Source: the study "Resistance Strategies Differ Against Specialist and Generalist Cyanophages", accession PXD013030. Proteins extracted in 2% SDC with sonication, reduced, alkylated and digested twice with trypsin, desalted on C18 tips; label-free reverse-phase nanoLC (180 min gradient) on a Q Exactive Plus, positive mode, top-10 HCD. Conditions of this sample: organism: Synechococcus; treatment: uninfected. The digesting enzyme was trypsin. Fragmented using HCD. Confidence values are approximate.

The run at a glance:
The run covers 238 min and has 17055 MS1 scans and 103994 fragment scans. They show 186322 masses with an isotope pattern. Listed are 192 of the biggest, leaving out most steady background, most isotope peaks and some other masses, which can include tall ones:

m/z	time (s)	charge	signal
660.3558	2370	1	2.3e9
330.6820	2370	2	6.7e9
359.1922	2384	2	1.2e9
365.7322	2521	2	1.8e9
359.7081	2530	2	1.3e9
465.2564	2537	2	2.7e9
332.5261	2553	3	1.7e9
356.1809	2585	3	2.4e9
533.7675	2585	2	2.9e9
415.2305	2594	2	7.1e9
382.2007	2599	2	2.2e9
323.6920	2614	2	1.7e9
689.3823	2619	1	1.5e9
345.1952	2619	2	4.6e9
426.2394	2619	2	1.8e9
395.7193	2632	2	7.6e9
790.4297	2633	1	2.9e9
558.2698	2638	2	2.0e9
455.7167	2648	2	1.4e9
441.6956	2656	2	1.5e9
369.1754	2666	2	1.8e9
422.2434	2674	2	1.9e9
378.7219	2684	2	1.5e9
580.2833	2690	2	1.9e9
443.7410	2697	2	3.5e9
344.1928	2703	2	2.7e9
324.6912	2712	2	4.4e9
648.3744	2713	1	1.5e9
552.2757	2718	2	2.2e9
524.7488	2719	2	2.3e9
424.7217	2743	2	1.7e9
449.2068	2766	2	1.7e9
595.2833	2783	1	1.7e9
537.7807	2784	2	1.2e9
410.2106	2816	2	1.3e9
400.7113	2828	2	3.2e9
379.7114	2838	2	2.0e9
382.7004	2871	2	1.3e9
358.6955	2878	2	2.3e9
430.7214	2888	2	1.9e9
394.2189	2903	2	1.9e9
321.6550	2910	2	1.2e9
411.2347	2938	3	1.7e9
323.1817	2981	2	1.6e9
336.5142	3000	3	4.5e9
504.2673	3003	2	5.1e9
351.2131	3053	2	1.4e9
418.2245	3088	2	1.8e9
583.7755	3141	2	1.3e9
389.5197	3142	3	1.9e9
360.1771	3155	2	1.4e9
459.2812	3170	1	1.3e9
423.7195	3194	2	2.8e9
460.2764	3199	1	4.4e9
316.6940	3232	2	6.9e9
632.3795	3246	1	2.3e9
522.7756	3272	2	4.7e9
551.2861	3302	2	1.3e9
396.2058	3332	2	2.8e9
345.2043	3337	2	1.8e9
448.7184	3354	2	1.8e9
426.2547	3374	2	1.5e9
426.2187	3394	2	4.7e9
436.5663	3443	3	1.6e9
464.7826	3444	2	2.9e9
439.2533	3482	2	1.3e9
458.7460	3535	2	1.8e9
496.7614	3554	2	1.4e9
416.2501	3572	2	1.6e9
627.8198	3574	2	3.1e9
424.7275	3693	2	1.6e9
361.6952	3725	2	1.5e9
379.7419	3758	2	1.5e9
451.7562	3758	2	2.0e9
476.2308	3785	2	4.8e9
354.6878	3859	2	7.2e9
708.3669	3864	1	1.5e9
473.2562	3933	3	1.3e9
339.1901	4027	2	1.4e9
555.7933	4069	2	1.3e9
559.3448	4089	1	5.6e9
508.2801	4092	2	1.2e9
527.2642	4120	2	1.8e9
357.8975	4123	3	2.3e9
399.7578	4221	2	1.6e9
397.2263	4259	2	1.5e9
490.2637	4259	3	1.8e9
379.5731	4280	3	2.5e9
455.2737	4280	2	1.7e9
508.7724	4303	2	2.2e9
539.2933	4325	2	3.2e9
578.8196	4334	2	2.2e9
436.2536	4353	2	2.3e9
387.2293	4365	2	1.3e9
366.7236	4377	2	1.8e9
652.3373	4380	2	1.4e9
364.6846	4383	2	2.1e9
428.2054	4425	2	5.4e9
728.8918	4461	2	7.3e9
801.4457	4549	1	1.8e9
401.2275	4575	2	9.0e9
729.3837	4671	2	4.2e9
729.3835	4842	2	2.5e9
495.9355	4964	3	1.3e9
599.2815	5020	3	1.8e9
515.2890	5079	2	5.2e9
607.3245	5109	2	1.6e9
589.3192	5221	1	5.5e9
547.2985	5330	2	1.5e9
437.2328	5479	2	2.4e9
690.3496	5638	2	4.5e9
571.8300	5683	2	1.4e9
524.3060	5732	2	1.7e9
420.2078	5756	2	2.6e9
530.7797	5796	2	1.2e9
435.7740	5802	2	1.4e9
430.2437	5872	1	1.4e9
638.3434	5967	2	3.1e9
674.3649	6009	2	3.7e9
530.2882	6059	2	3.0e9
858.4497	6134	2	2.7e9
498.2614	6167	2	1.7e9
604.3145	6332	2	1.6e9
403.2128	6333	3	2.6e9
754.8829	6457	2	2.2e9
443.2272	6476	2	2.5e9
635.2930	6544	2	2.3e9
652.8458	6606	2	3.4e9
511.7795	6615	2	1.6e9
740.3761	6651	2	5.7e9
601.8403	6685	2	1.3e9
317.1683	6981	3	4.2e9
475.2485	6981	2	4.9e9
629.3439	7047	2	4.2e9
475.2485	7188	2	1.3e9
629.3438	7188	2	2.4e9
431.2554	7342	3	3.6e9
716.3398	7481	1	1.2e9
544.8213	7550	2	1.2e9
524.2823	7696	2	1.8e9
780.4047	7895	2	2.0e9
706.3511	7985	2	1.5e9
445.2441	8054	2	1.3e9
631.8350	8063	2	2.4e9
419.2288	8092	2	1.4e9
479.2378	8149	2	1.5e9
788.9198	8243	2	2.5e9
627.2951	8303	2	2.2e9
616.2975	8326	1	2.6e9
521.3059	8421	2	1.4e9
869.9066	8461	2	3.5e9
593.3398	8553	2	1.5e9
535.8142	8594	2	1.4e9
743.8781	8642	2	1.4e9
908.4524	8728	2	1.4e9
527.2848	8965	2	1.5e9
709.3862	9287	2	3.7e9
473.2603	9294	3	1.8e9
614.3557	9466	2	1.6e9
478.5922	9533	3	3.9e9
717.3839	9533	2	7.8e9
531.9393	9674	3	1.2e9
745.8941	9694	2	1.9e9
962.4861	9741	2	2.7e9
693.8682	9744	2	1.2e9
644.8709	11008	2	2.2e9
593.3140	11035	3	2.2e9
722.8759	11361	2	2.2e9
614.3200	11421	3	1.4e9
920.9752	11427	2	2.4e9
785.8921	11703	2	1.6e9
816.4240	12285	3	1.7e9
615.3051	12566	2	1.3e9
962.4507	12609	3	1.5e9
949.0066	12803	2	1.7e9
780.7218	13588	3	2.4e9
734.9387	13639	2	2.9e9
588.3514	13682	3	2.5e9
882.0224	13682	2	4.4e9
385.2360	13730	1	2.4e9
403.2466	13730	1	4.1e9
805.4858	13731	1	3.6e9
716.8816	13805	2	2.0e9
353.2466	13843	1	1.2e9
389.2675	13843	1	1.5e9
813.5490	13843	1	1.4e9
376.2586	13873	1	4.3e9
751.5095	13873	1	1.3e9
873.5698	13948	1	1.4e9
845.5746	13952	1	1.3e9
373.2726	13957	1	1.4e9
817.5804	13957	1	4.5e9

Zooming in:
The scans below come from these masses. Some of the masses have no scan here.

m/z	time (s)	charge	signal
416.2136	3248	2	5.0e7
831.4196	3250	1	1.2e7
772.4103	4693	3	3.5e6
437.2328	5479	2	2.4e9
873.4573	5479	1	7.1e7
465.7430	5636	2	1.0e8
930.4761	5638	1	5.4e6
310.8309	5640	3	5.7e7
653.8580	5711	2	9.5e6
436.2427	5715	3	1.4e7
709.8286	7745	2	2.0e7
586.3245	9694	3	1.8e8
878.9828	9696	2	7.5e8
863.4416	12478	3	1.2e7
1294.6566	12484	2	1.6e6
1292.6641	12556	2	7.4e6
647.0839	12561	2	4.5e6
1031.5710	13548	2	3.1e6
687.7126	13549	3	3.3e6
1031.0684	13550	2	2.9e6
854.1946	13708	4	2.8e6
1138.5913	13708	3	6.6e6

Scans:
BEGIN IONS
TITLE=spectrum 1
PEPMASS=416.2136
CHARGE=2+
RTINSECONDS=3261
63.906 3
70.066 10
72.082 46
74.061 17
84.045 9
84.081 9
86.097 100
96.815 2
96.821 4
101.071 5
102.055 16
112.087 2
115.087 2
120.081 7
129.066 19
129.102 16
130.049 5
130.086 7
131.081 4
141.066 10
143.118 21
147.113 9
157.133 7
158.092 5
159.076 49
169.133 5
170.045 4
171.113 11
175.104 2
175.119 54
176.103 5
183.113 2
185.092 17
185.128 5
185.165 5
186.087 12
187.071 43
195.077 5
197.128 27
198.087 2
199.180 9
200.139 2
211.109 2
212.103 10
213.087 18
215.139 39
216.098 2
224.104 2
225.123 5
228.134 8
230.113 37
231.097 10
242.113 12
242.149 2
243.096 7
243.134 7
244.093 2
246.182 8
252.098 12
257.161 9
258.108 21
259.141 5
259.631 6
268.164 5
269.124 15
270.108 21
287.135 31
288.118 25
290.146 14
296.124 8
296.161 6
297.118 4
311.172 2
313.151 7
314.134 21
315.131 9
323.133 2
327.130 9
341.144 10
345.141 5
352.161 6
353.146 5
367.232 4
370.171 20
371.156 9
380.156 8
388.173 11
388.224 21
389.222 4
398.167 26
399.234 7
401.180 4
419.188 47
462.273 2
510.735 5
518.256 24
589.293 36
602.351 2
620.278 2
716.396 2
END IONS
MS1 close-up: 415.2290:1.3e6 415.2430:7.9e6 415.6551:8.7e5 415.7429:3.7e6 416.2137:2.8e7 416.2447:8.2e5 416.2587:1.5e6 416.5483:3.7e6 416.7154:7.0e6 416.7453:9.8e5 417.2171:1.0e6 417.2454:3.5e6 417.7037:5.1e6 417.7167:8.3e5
Suggested sequence: ELAVEDR
Confidence: almost certain, 99%
Not ruled out: n/a
Interpreted peaks:
72.082	imm V
84.045	imm E-H2O
86.097	imm L/I
102.055	a1+
112.087	imm R-NH3
158.092	y1-NH3+
175.119	y1+
215.139	a2+
225.123	b2-H2O+
243.134	b2+
259.631	y4++
290.146	y2+
296.161	b3-H2O+
401.180	y3-H2O+
419.188	y3+
518.256	y4+
589.293	y5+

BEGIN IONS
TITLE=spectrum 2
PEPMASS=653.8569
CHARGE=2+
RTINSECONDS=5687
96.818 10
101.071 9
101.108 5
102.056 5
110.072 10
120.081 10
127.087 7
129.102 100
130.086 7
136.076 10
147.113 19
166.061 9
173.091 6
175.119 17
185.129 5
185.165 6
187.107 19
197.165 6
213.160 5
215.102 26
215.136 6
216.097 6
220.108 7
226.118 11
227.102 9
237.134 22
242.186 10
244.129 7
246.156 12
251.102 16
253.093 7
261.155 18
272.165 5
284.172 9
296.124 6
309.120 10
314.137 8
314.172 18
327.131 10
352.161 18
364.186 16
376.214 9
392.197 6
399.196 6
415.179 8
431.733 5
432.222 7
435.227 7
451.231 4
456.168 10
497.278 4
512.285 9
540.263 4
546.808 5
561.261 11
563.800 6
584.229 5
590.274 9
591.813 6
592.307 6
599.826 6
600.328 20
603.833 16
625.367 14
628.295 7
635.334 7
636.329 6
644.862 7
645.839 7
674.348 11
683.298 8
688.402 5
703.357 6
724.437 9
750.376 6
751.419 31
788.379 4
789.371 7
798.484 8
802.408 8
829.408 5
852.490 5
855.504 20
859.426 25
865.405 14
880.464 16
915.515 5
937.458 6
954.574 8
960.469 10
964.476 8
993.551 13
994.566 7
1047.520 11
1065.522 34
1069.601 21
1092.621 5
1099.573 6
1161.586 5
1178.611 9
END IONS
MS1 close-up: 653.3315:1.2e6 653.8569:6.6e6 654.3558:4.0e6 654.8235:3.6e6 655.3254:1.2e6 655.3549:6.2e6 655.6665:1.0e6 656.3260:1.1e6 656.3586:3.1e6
Suggested sequence: KITVDSASLMNK
Confidence: almost certain, 99%
Not ruled out: n/a
Interpreted peaks:
101.108	a1+
129.102	y1-H2O+
130.086	y1-NH3+
147.113	y1+
242.186	b2+
244.129	y2-NH3+
261.155	y2+
314.172	b6-NH3++
392.197	y3+
592.307	y5+
750.376	y7+
865.405	y8+
915.515	b9+
964.476	y9+
1047.520	y10-H2O+
1065.522	y10+
1161.586	y11-NH3+
1178.611	y11+
Probably mixed in: DVVIEPQTHLR/2 at m/z 653.86, with y1+ 175.119, b2+ 215.102, y6+ 751.419, y7+ 880.464, y8+ 993.551, y9+ 1092.621

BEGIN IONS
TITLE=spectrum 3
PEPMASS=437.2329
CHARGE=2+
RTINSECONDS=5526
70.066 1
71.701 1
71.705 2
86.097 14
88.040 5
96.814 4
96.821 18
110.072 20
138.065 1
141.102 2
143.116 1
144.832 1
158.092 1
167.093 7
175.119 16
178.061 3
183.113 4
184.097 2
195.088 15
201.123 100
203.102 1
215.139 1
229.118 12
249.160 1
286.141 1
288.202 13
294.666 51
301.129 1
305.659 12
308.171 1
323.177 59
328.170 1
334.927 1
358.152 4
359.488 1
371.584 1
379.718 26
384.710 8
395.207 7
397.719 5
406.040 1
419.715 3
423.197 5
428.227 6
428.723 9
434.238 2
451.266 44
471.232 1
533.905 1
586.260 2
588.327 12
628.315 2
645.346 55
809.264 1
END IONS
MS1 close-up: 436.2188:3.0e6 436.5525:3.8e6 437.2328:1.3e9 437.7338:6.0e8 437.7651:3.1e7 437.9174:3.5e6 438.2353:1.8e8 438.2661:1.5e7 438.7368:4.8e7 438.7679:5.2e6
Suggested sequence: DLGHYLR
Confidence: almost certain, 99%
Not ruled out: n/a
Interpreted peaks:
86.097	imm L/I
88.040	a1+
110.072	imm H
158.092	y1-NH3+
167.093	internal GH-CO
175.119	y1+
195.088	internal GH
201.123	a2+
229.118	b2+
286.141	b3+
288.202	y2+
294.666	y4++
301.129	internal HY
308.171	internal LGH
323.177	y5++
358.152	internal GHY
379.718	y6++
423.197	b4+
428.227	prec-H2O++
428.723	prec-NH3++
434.238	y3-NH3+
451.266	y3+
471.232	internal LGHY
586.260	b5+
588.327	y4+
628.315	y5-NH3+
645.346	y5+

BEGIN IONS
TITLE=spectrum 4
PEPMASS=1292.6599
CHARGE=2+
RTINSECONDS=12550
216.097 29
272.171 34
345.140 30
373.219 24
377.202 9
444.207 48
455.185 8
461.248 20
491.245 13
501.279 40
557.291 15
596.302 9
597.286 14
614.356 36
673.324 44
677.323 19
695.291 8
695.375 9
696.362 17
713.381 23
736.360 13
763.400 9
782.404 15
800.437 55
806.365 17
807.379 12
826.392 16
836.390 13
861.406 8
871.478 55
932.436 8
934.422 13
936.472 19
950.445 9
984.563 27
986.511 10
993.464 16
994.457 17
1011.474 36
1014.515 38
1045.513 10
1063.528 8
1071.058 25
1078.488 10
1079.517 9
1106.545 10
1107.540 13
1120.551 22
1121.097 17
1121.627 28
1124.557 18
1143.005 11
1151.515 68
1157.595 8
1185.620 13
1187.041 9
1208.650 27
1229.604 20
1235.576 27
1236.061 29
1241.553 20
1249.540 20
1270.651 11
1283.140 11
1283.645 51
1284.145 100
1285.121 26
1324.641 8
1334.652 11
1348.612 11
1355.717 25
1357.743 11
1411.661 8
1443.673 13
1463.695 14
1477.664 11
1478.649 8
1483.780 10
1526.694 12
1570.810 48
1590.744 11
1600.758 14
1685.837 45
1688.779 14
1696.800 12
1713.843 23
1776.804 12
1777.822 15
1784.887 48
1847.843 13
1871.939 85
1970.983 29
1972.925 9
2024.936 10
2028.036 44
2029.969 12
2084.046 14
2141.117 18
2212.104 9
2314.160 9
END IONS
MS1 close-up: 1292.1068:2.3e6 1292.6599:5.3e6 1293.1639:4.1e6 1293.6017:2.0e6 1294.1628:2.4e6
Suggested sequence: NTEVLGVSVDSQFSHLAWIQTPR
Confidence: almost certain, 99%
Not ruled out: n/a
Interpreted peaks:
216.097	b2+
272.171	y2+
345.140	b3+
373.219	y3+
444.207	b4+
501.279	y4+
557.291	b5+
596.302	b6-H2O+
597.286	b6-NH3+
614.356	y5+
695.375	b7-H2O+
696.362	b7-NH3+
713.381	b7+
782.404	b8-H2O+
800.437	y6+
871.478	y7+
936.472	y16++
984.563	y8+
986.511	a10+
1014.515	b10+
1071.058	y19++
1106.545	b20++
1121.627	y9+
1208.650	y10+
1229.604	b12+
1283.645	prec-H2O++
1284.145	prec-NH3++
1355.717	y11+
1463.695	b14+
1483.780	y12+
1570.810	y13+
1600.758	b15+
1685.837	y14+
1696.800	b16-NH3+
1713.843	b16+
1784.887	b17+
1871.939	y16+
2028.036	y18+
2084.046	b19+
2141.117	y19+
2212.104	b20+

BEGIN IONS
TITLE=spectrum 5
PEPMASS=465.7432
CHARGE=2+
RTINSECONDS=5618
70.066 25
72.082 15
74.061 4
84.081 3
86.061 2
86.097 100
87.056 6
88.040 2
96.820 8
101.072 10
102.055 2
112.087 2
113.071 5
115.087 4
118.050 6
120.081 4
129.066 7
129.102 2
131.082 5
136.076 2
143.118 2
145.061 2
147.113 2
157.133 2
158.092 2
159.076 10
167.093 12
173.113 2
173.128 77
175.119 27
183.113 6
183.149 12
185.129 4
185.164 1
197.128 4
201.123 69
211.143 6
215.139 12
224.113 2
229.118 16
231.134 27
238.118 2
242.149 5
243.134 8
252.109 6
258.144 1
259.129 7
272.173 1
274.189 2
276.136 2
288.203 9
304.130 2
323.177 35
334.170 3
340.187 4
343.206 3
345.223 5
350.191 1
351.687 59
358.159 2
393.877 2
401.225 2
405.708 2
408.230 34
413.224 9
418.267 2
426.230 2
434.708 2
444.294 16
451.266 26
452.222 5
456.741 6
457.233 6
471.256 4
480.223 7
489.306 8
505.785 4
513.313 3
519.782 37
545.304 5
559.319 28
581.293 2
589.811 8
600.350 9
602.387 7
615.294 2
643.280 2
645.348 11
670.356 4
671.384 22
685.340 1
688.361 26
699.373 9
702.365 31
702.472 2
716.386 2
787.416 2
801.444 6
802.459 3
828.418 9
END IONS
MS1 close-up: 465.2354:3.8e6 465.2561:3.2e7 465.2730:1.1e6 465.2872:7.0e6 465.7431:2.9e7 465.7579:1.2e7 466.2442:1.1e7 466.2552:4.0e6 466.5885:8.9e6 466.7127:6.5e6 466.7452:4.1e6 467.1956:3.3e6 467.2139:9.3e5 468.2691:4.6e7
Compared with scan 3, the neutral mass is about 57.02 Da heavier. Shared peaks include scan 3's b2+, y1+, y2+ and y3+. Moved by the same mass, divided by the ion's charge: that scan's b4+ to 480.223, b5+ to 643.280, y4+ to 645.348, y4++ to 323.177, y5+ to 702.365.
Suggested sequence: DLGH(cam)YLR
Confidence: highly likely, 90%
Not ruled out: n/a
Interpreted peaks:
86.097	imm L/I
88.040	a1+
112.087	imm R-NH3
136.076	imm Y
158.092	y1-NH3+
175.119	y1+
201.123	a2+
224.113	internal GH(cam)-CO
229.118	b2+
252.109	internal GH(cam)
258.144	a3+
288.203	y2+
323.177	y4++
351.687	y5++
408.230	y6++
451.266	y3+
452.222	a4+
456.741	prec-H2O++
457.233	prec-NH3++
480.223	b4+
643.280	b5+
645.348	y4+
685.340	y5-NH3+
702.365	y5+

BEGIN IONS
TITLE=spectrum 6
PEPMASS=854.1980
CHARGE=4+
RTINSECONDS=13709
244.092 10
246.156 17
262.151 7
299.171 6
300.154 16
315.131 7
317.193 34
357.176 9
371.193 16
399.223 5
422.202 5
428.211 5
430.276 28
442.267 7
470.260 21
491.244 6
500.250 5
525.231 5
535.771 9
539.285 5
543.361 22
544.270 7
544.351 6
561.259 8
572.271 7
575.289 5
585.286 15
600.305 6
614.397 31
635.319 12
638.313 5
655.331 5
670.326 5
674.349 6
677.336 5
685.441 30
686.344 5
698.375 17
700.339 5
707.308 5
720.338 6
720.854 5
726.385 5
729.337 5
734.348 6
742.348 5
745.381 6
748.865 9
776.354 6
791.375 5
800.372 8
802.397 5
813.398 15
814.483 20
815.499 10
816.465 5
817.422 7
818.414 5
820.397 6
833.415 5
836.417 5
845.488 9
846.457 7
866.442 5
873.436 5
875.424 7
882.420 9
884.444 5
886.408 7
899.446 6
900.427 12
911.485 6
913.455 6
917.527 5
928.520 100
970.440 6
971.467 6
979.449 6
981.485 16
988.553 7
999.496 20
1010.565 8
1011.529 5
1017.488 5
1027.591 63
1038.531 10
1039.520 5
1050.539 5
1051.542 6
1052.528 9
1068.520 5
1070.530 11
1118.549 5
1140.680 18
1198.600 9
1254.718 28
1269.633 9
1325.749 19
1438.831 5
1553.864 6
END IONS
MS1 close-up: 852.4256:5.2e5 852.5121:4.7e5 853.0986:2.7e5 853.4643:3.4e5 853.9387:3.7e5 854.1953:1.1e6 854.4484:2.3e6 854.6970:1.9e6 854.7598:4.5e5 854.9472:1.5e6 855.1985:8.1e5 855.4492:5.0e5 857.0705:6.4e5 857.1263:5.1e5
Suggested sequence: LADAVDLDSVAQATSGFAGADLANLVNEAALLAAR
Confidence: almost certain, 99%
Not ruled out: n/a
Interpreted peaks:
244.092	internal NE
246.156	y2+
299.171	internal VAQ
300.154	b3+
315.131	internal NEA
317.193	y3+
357.176	internal ADAV
371.193	b4+
399.223	y8-NH3++
430.276	y4+
442.267	a5+
470.260	b5+
543.361	y5+
585.286	b6+
614.397	y6+
685.441	y7+
698.375	b7+
813.398	b8+
814.483	y8+
882.420	b9-H2O+
900.427	b9+
911.485	y9-NH3+
928.520	y9+
981.485	b10-H2O+
999.496	b10+
1010.565	y10-NH3+
1027.591	y10+
1052.528	b11-H2O+
1070.530	b11+
1140.680	y11+
1198.600	b12+
1254.718	y12+
1269.633	b13+
1325.749	y13+
1438.831	y14+
1553.864	y15+

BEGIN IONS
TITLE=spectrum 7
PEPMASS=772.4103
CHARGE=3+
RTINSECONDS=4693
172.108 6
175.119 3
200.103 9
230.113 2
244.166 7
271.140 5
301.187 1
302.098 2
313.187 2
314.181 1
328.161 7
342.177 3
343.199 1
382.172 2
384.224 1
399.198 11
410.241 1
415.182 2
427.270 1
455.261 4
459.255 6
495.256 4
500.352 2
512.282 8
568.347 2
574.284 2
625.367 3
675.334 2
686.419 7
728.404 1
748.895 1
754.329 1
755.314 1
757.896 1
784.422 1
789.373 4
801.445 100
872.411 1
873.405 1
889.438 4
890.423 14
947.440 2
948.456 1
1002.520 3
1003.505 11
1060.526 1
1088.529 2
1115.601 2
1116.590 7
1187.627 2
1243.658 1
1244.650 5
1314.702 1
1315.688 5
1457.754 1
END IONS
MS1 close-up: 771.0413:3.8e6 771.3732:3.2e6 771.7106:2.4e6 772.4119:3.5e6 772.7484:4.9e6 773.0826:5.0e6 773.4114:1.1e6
Suggested sequence: unassigned

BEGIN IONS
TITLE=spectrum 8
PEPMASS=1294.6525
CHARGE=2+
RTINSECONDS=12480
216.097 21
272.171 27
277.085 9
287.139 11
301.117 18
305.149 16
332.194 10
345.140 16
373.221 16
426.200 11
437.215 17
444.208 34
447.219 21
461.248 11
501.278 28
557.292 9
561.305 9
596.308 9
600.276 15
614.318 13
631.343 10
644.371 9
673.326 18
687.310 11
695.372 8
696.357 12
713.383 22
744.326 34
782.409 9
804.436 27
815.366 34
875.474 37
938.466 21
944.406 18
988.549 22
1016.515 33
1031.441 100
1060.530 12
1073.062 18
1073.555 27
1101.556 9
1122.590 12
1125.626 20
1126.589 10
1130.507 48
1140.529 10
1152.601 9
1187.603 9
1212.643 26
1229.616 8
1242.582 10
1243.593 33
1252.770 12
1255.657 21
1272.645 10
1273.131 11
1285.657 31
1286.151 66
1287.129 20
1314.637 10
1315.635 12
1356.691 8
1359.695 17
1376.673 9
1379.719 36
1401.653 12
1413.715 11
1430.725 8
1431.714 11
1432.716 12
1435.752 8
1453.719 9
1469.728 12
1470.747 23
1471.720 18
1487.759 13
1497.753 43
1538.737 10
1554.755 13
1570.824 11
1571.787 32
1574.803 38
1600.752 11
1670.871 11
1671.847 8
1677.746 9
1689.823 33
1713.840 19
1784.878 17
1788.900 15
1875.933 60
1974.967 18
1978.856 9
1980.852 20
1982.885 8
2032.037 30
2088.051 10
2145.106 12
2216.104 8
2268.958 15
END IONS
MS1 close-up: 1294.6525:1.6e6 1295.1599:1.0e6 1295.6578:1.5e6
Against scan 4, this peptide measures about 3.99 Da heavier. Shared peaks include that scan's b7+, b12+, b15+, b16+, b17+, y2+, y3+ and y4+. Shifted by that mass: scan 4's b19+ to 2088.051, b20+ to 2216.104, y6+ to 804.436, y7+ to 875.474, y8+ to 988.549.
Suggested sequence: NTEVLGVSVDSQFSHLAW(kyn)IQTPR
Confidence: highly likely, 90%
Not ruled out: n/a
Interpreted peaks:
216.097	b2+
272.171	y2+
345.140	b3+
373.221	y3+
426.200	b4-H2O+
444.208	b4+
501.278	y4+
557.292	b5+
596.308	b6-H2O+
614.318	b6+
695.372	b7-H2O+
696.357	b7-NH3+
713.383	b7+
782.409	b8-H2O+
804.436	y6+
875.474	y7+
938.466	y16++
988.549	y8+
1016.515	y18++
1073.062	y19++
1073.555	y19++ isotope
1101.556	b11+
1122.590	y20++
1125.626	y9+
1212.643	y10+
1229.616	b12+
1285.657	prec-H2O++
1286.151	prec-NH3++
1359.695	y11+
1376.673	b13+
1470.747	y12-NH3+
1487.759	y12+
1574.803	y13+
1600.752	b15+
1671.847	y14-H2O+
1689.823	y14+
1713.840	b16+
1784.878	b17+
1788.900	y15+
1875.933	y16+
1974.967	b18+
2032.037	y18+
2088.051	b19+
2145.106	y19+
2216.104	b20+

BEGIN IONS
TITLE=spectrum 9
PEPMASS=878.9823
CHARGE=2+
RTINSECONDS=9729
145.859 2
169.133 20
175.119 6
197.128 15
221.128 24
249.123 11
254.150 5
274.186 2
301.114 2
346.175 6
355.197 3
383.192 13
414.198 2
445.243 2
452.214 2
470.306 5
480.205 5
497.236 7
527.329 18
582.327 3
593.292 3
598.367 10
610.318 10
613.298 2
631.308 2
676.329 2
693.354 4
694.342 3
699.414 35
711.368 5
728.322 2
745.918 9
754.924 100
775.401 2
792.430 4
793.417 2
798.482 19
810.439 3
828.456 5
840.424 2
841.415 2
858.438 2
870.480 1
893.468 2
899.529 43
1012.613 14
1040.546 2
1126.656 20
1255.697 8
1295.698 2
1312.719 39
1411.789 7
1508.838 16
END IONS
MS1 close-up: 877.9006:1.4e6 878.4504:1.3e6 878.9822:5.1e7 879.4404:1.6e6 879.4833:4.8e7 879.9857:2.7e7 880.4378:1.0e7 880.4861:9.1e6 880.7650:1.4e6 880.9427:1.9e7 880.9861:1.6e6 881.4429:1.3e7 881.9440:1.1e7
Suggested sequence: TFPVGENLTVTAGPVVR
Confidence: almost certain, 99%
Not ruled out: n/a
Interpreted peaks:
169.133	internal PV-CO
175.119	y1+
197.128	internal PV
221.128	a2+
249.123	b2+
254.150	internal PVG
274.186	y2+
301.114	internal GEN
346.175	b3+
383.192	internal PVGE
414.198	internal GENL
445.243	b4+
470.306	y4+
497.236	internal PVGEN
527.329	y5+
598.367	y6+
610.318	internal PVGENL
613.298	b6-H2O+
631.308	b6+
699.414	y7+
728.322	b7-NH3+
745.918	y15-H2O++
754.924	y15++
798.482	y8+
828.456	y16++
840.424	b8-H2O+
841.415	b8-NH3+
858.438	b8+
899.529	y9+
1012.613	y10+
1040.546	b10-H2O+
1126.656	y11+
1255.697	y12+
1295.698	y13-NH3+
1312.719	y13+
1411.789	y14+
1508.838	y15+

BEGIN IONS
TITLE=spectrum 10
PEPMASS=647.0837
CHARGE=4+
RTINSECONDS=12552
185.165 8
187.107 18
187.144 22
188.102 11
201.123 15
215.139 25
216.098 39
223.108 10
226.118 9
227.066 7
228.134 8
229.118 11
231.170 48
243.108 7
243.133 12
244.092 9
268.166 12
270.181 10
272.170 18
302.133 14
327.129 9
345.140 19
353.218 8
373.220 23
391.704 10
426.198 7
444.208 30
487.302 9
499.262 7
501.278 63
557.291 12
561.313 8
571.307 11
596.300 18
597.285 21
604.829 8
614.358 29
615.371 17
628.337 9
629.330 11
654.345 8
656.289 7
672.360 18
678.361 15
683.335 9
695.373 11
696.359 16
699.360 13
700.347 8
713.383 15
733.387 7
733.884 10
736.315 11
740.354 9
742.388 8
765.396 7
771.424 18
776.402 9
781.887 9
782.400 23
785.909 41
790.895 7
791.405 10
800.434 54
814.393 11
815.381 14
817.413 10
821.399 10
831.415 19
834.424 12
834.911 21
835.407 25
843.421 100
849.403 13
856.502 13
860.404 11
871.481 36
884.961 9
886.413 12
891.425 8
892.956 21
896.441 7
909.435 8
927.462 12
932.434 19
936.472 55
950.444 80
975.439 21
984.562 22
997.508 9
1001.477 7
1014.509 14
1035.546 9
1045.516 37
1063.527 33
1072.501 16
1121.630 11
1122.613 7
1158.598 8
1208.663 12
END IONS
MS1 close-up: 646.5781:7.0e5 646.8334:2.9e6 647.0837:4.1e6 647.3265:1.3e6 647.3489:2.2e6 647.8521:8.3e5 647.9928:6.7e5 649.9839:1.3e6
Suggested sequence: NTEVLGVSVDSQFSHLAWIQTPR as its M+1 isotope
Confidence: almost certain, 99%
Not ruled out: n/a
Interpreted peaks:
187.107	internal VS
188.102	a2+
201.123	internal EV-CO
216.098	b2+
229.118	internal EV
270.181	internal VLG
272.170	y2+
302.133	internal SVD
327.129	b3-H2O+
345.140	b3+
373.220	y3+
426.198	b4-H2O+
444.208	b4+
499.262	internal AWIQ
501.278	y4+
557.291	b5+
561.313	y9++
596.300	b6-H2O+
597.285	b6-NH3+
604.829	y10++
614.358	y5+
678.361	y11++
695.373	b7-H2O+
696.359	b7-NH3+
713.383	b7+
733.387	y12-H2O++
733.884	y12-NH3++
742.388	y12++
782.400	b8-H2O+
785.909	y13++
800.434	y6+
834.424	y14-H2O++
834.911	y14-NH3++
835.407	y14-NH3++ isotope
843.421	y14++
871.481	y7+
927.462	y16-H2O++
936.472	y16++
984.562	y8+
1014.509	b10+
1121.630	y9+
1208.663	y10+

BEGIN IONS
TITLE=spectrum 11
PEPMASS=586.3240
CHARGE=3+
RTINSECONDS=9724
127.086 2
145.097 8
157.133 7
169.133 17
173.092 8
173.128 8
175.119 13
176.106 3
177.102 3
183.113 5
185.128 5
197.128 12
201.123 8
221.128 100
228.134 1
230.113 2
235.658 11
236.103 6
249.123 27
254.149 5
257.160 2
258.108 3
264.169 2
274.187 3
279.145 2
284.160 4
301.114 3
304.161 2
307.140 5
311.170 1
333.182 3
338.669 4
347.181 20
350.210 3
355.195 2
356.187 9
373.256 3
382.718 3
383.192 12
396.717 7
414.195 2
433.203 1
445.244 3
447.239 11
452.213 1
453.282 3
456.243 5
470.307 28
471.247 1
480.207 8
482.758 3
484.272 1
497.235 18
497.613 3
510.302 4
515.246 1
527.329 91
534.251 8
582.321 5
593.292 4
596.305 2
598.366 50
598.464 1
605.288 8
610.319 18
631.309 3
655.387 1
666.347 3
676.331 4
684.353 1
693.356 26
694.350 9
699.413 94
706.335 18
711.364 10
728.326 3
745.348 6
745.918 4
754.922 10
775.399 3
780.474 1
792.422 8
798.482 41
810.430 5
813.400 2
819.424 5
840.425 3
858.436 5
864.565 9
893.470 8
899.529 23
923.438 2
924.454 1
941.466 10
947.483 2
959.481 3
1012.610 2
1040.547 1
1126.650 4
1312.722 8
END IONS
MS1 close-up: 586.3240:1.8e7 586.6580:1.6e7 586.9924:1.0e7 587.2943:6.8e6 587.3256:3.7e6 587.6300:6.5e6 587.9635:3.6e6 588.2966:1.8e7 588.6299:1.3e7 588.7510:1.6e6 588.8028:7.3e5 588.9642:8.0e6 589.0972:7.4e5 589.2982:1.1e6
The same neutral mass as scan 9, in a different charge state and at about the same time. The peaks in common include scan 9's y6+, y7+, y8+, y9+, y10+, y11+, y13+ and y15++.
Suggested sequence: TFPVGENLTVTAGPVVR
Confidence: almost certain, 99%
Not ruled out: n/a
Interpreted peaks:
145.097	internal TA-CO
169.133	internal PV-CO
173.092	internal TA
173.128	internal TV-CO
175.119	y1+
183.113	internal TV-H2O
197.128	internal PV
201.123	internal TV
221.128	a2+
228.134	internal NL
230.113	internal TAG
235.658	y4++
249.123	b2+
254.149	internal PVG
257.160	y2-NH3+
264.169	y5++
274.187	y2+
301.114	internal GEN
350.210	y7++
373.256	y3+
383.192	internal PVGE
414.195	internal GENL
445.244	b4+
453.282	y4-NH3+
470.307	y4+
497.235	internal PVGEN
510.302	y5-NH3+
527.329	y5+
598.366	y6+
610.319	internal PVGENL
631.309	b6+
699.413	y7+
728.326	b7-NH3+
745.348	b7+
745.918	y15-H2O++
754.922	y15++
780.474	y8-H2O+
798.482	y8+
840.425	b8-H2O+
858.436	b8+
899.529	y9+
941.466	b9-H2O+
959.481	b9+
1012.610	y10+
1040.547	b10-H2O+
1126.650	y11+
1312.722	y13+

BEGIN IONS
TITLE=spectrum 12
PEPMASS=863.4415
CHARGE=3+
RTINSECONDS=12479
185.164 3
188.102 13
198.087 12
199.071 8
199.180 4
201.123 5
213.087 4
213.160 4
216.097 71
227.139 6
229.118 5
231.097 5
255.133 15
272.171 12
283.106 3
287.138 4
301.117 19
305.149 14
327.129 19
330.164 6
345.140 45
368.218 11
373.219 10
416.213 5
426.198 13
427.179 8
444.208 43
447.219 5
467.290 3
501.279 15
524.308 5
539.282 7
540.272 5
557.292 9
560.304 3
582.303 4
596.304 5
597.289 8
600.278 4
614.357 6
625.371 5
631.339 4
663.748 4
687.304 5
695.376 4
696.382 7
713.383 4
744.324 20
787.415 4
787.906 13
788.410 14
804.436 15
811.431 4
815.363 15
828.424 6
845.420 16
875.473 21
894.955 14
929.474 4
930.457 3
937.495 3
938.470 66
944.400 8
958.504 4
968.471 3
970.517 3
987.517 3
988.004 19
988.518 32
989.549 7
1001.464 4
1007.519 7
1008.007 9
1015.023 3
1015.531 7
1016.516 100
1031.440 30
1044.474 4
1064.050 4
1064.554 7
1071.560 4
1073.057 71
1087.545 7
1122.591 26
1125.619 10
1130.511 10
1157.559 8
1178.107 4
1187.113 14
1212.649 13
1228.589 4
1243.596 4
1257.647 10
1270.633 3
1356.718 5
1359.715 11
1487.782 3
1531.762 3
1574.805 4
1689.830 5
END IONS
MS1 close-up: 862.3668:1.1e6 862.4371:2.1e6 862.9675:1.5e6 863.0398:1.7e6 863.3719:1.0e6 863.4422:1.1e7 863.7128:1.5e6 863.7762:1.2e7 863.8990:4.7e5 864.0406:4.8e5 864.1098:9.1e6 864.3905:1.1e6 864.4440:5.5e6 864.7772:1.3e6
Same neutral mass as scan 8, at another charge and at about the same time. Shared peaks include that scan's y11+, y12+, y13+, y14+, y16++, y18++, y19++ and y20++.
Suggested sequence: NTEVLGVSVDSQFSHLAW(kyn)IQTPR
Confidence: highly likely, 90%
Not ruled out: n/a
Interpreted peaks:
185.164	internal VL-CO
188.102	a2+
198.087	b2-H2O+
199.071	b2-NH3+
201.123	internal EV-CO
213.087	internal TE-H2O
213.160	internal VL
216.097	b2+
229.118	internal EV
231.097	internal TE
272.171	y2+
327.129	b3-H2O+
330.164	internal TEV
345.140	b3+
373.219	y3+
416.213	a4+
426.198	b4-H2O+
427.179	b4-NH3+
444.208	b4+
501.279	y4+
539.282	b5-H2O+
557.292	b5+
596.304	b6-H2O+
597.289	b6-NH3+
614.357	y5+
695.376	b7-H2O+
713.383	b7+
787.415	y6-NH3+
787.906	y13++
788.410	y13++ isotope
804.436	y6+
845.420	y14++
875.473	y7+
894.955	y15++
938.470	y16++
988.004	y17++
1007.519	y18-H2O++
1008.007	y18-NH3++
1016.516	y18++
1064.050	y19-H2O++
1064.554	y19-H2O++ isotope
1073.057	y19++
1122.591	y20++
1125.619	y9+
1178.107	y21-H2O++
1187.113	y21++
1212.649	y10+
1359.715	y11+
1487.782	y12+
1574.805	y13+
1689.830	y14+

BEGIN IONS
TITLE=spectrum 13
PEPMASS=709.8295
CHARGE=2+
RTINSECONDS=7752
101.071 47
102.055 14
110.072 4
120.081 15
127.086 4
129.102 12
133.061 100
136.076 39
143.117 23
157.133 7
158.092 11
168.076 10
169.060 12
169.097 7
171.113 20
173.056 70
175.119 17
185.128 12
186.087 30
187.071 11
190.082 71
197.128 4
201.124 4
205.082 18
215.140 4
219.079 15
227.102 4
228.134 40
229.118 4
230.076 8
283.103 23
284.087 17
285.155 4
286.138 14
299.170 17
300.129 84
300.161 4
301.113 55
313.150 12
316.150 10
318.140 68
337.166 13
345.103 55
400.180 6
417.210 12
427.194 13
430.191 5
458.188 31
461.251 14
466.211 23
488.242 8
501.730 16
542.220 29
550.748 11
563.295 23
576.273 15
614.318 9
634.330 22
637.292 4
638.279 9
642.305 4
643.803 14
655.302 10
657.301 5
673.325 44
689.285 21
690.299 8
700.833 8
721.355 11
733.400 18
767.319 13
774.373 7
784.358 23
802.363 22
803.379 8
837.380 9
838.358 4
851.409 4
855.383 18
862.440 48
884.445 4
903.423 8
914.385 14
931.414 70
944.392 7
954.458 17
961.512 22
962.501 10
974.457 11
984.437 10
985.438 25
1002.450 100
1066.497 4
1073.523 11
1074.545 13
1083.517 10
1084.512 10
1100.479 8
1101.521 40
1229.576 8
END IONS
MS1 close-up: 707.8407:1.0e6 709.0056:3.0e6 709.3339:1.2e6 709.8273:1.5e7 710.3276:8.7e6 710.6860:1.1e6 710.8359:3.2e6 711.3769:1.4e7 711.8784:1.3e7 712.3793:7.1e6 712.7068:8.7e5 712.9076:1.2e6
Suggested sequence: FPSQNDLEAVQGN
Confidence: almost certain, 98%
Not ruled out: n/a
Interpreted peaks:
101.071	imm Q
102.055	imm E
120.081	imm F
133.061	y1+
173.056	y2-NH3+
190.082	y2+
285.155	internal VQG
299.170	internal AVQ
300.129	y3-H2O+
301.113	y3-NH3+
313.150	internal PSQ
318.140	y3+
400.180	y4-NH3+
417.210	y4+
427.194	internal PSQN
488.242	y5+
542.220	internal PSQND
655.302	internal PSQNDL
689.285	b6+
784.358	b7-H2O+
903.423	a8+
914.385	b8-NH3+
931.414	b8+
974.457	a9+
984.437	b9-H2O+
1002.450	b9+
1073.523	a10+
1083.517	b10-H2O+
1084.512	b10-H2O+ isotope
1101.521	b10+
1229.576	b11+

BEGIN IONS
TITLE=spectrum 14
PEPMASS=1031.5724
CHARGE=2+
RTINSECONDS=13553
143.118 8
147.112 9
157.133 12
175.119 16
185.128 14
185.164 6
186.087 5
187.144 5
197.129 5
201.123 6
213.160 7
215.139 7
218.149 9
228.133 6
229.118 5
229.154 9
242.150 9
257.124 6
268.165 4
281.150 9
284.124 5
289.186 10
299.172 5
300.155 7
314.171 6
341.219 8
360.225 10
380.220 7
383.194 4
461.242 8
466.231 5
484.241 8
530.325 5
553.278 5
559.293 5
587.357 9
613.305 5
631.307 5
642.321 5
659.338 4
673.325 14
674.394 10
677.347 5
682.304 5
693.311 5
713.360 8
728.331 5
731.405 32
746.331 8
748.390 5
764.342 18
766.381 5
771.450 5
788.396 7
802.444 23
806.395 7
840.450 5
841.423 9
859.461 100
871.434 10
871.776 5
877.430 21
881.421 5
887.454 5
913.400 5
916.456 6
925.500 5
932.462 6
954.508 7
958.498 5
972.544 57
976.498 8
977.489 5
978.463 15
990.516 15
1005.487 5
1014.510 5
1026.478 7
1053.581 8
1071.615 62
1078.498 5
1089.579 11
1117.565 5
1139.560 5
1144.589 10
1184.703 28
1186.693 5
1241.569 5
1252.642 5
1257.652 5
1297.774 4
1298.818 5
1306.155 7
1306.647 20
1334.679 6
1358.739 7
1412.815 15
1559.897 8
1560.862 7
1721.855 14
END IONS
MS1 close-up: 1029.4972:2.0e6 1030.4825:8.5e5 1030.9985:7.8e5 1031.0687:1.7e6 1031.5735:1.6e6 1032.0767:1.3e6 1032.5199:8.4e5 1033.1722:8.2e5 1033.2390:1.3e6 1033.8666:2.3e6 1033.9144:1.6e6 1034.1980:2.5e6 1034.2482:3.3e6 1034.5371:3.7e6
Suggested sequence: AIESTFDLIVLGAGSGGLAAAK as its M+1 isotope
Confidence: highly likely, 90%
Not ruled out: n/a
Interpreted peaks:
147.112	y1+
157.133	a2+
185.128	b2+
185.164	internal IV-CO
186.087	internal GAG
201.123	y2-NH3+
213.160	internal IV
218.149	y2+
228.133	internal GGL
229.118	internal DL
242.150	internal LGA
289.186	y3+
299.172	internal LGAG
314.171	b3+
341.219	internal VLGA
360.225	y4+
383.194	b4-H2O+
484.241	b5-H2O+
530.325	y6+
587.357	y7+
631.307	b6-H2O+
674.394	y8+
731.405	y9+
746.331	b7-H2O+
764.342	b7+
771.450	y17-H2O++
802.444	y10+
859.461	y11+
877.430	b8+
972.544	y12+
990.516	b9+
1071.615	y13+
1089.579	b10+
1184.703	y14+
1297.774	y15+
1412.815	y16+
1559.897	y17+

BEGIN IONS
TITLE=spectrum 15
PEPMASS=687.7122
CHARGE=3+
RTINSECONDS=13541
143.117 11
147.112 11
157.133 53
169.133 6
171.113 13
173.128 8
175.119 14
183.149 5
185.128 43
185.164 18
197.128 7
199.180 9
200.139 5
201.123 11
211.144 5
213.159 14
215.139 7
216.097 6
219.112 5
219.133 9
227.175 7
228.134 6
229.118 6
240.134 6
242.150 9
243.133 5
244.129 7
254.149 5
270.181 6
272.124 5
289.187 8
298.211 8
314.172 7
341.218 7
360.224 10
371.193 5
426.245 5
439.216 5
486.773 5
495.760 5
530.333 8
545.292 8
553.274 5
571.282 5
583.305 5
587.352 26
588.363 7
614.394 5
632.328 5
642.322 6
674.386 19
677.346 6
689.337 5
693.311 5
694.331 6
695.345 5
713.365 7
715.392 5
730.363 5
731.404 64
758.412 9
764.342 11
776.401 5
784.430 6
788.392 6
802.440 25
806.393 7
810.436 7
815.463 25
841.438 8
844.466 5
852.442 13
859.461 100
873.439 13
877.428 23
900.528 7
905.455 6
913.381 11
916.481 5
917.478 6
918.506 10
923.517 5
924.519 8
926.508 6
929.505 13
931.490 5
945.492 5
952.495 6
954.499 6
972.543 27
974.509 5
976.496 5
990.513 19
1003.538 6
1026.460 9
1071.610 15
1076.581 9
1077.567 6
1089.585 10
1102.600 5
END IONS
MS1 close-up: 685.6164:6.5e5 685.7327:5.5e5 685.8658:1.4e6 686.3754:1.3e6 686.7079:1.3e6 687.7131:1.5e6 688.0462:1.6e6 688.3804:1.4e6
Suggested sequence: AIESTFDLIVLGAGSGGLAAAK
Confidence: almost certain, 99%
Not ruled out: n/a
Interpreted peaks:
143.117	internal LG-CO
147.112	y1+
157.133	a2+
171.113	internal LG
185.128	b2+
185.164	internal IV-CO
199.180	internal LI-CO
200.139	y2-H2O+
201.123	y2-NH3+
213.159	internal IV
215.139	internal IE-CO
216.097	internal AGS
227.175	internal LI
228.134	internal GGL
229.118	internal DL
242.150	internal LGA
243.133	internal IE
270.181	internal VLG
289.187	y3+
314.172	b3+
341.218	internal VLGA
360.224	y4+
486.773	y12++
530.333	y6+
587.352	y7+
674.386	y8+
731.404	y9+
764.342	b7+
784.430	y10-H2O+
802.440	y10+
859.461	y11+
877.428	b8+
972.543	y12+
990.513	b9+
1071.610	y13+
1089.585	b10+

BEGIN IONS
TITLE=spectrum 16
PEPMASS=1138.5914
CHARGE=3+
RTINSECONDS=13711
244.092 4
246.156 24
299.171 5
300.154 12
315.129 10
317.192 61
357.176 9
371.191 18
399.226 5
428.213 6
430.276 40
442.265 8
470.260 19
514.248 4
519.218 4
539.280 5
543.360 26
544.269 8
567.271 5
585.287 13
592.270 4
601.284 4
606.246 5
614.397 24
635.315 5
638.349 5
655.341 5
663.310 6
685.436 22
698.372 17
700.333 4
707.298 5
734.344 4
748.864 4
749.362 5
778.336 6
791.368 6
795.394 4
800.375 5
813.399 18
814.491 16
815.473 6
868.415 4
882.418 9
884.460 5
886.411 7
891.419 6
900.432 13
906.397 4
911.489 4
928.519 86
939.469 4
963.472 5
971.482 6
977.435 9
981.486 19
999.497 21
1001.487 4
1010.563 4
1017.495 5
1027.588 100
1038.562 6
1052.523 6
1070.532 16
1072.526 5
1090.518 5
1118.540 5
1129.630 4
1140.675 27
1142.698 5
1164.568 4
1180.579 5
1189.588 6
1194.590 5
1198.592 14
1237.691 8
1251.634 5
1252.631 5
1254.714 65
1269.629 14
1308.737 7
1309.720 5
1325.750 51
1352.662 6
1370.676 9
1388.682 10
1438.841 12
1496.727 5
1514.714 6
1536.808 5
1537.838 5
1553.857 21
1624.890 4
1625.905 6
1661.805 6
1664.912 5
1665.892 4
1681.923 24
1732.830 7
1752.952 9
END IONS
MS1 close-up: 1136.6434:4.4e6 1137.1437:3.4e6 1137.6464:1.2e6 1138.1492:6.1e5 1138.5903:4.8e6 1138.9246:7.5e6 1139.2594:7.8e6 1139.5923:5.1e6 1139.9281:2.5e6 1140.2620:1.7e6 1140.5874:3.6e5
Same neutral mass as scan 6, in a different charge state and at about the same time. Recurring here: that scan's y7+, y9+, y10+, y11+, y12+, y13+, y14+ and y15+.
Suggested sequence: LADAVDLDSVAQATSGFAGADLANLVNEAALLAAR
Confidence: almost certain, 99%
Not ruled out: n/a
Interpreted peaks:
244.092	internal NE
246.156	y2+
299.171	internal VAQ
300.154	b3+
315.129	internal NEA
317.192	y3+
357.176	internal ADAV
371.191	b4+
399.226	y8-NH3++
430.276	y4+
442.265	a5+
470.260	b5+
543.360	y5+
567.271	b6-H2O+
585.287	b6+
614.397	y6+
685.436	y7+
698.372	b7+
795.394	b8-H2O+
813.399	b8+
882.418	b9-H2O+
900.432	b9+
911.489	y9-NH3+
928.519	y9+
981.486	b10-H2O+
999.497	b10+
1010.563	y10-NH3+
1027.588	y10+
1052.523	b11-H2O+
1070.532	b11+
1140.675	y11+
1180.579	b12-H2O+
1198.592	b12+
1237.691	y12-NH3+
1254.714	y12+
1269.629	b13+
1325.750	y13+
1352.662	b14-H2O+
1370.676	b14+
1438.841	y14+
1496.727	b16-H2O+
1553.857	y15+
1624.890	y16+
1625.905	y16+ isotope
1661.805	b17+
1681.923	y17+
1732.830	b18+
1752.952	y18+

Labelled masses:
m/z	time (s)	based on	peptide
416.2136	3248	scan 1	ELAVEDR
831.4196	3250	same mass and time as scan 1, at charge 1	ELAVEDR
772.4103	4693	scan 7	unknown
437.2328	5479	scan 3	DLGHYLR
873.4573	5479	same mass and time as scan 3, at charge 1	DLGHYLR
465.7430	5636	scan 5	DLGH(cam)YLR
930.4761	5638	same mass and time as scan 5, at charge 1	DLGH(cam)YLR
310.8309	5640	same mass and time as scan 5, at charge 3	DLGH(cam)YLR
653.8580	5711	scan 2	KITVDSASLMNK
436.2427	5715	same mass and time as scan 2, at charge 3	KITVDSASLMNK
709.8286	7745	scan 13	FPSQNDLEAVQGN
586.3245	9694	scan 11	TFPVGENLTVTAGPVVR
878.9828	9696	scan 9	TFPVGENLTVTAGPVVR
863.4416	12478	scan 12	NTEVLGVSVDSQFSHLAW(kyn)IQTPR
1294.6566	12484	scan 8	NTEVLGVSVDSQFSHLAW(kyn)IQTPR
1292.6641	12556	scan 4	NTEVLGVSVDSQFSHLAWIQTPR
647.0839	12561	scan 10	NTEVLGVSVDSQFSHLAWIQTPR as its M+1 isotope
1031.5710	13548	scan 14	AIESTFDLIVLGAGSGGLAAAK as its M+1 isotope
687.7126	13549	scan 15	AIESTFDLIVLGAGSGGLAAAK
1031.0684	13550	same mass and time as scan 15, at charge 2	AIESTFDLIVLGAGSGGLAAAK
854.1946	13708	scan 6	LADAVDLDSVAQATSGFAGADLANLVNEAALLAAR
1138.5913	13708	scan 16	LADAVDLDSVAQATSGFAGADLANLVNEAALLAAR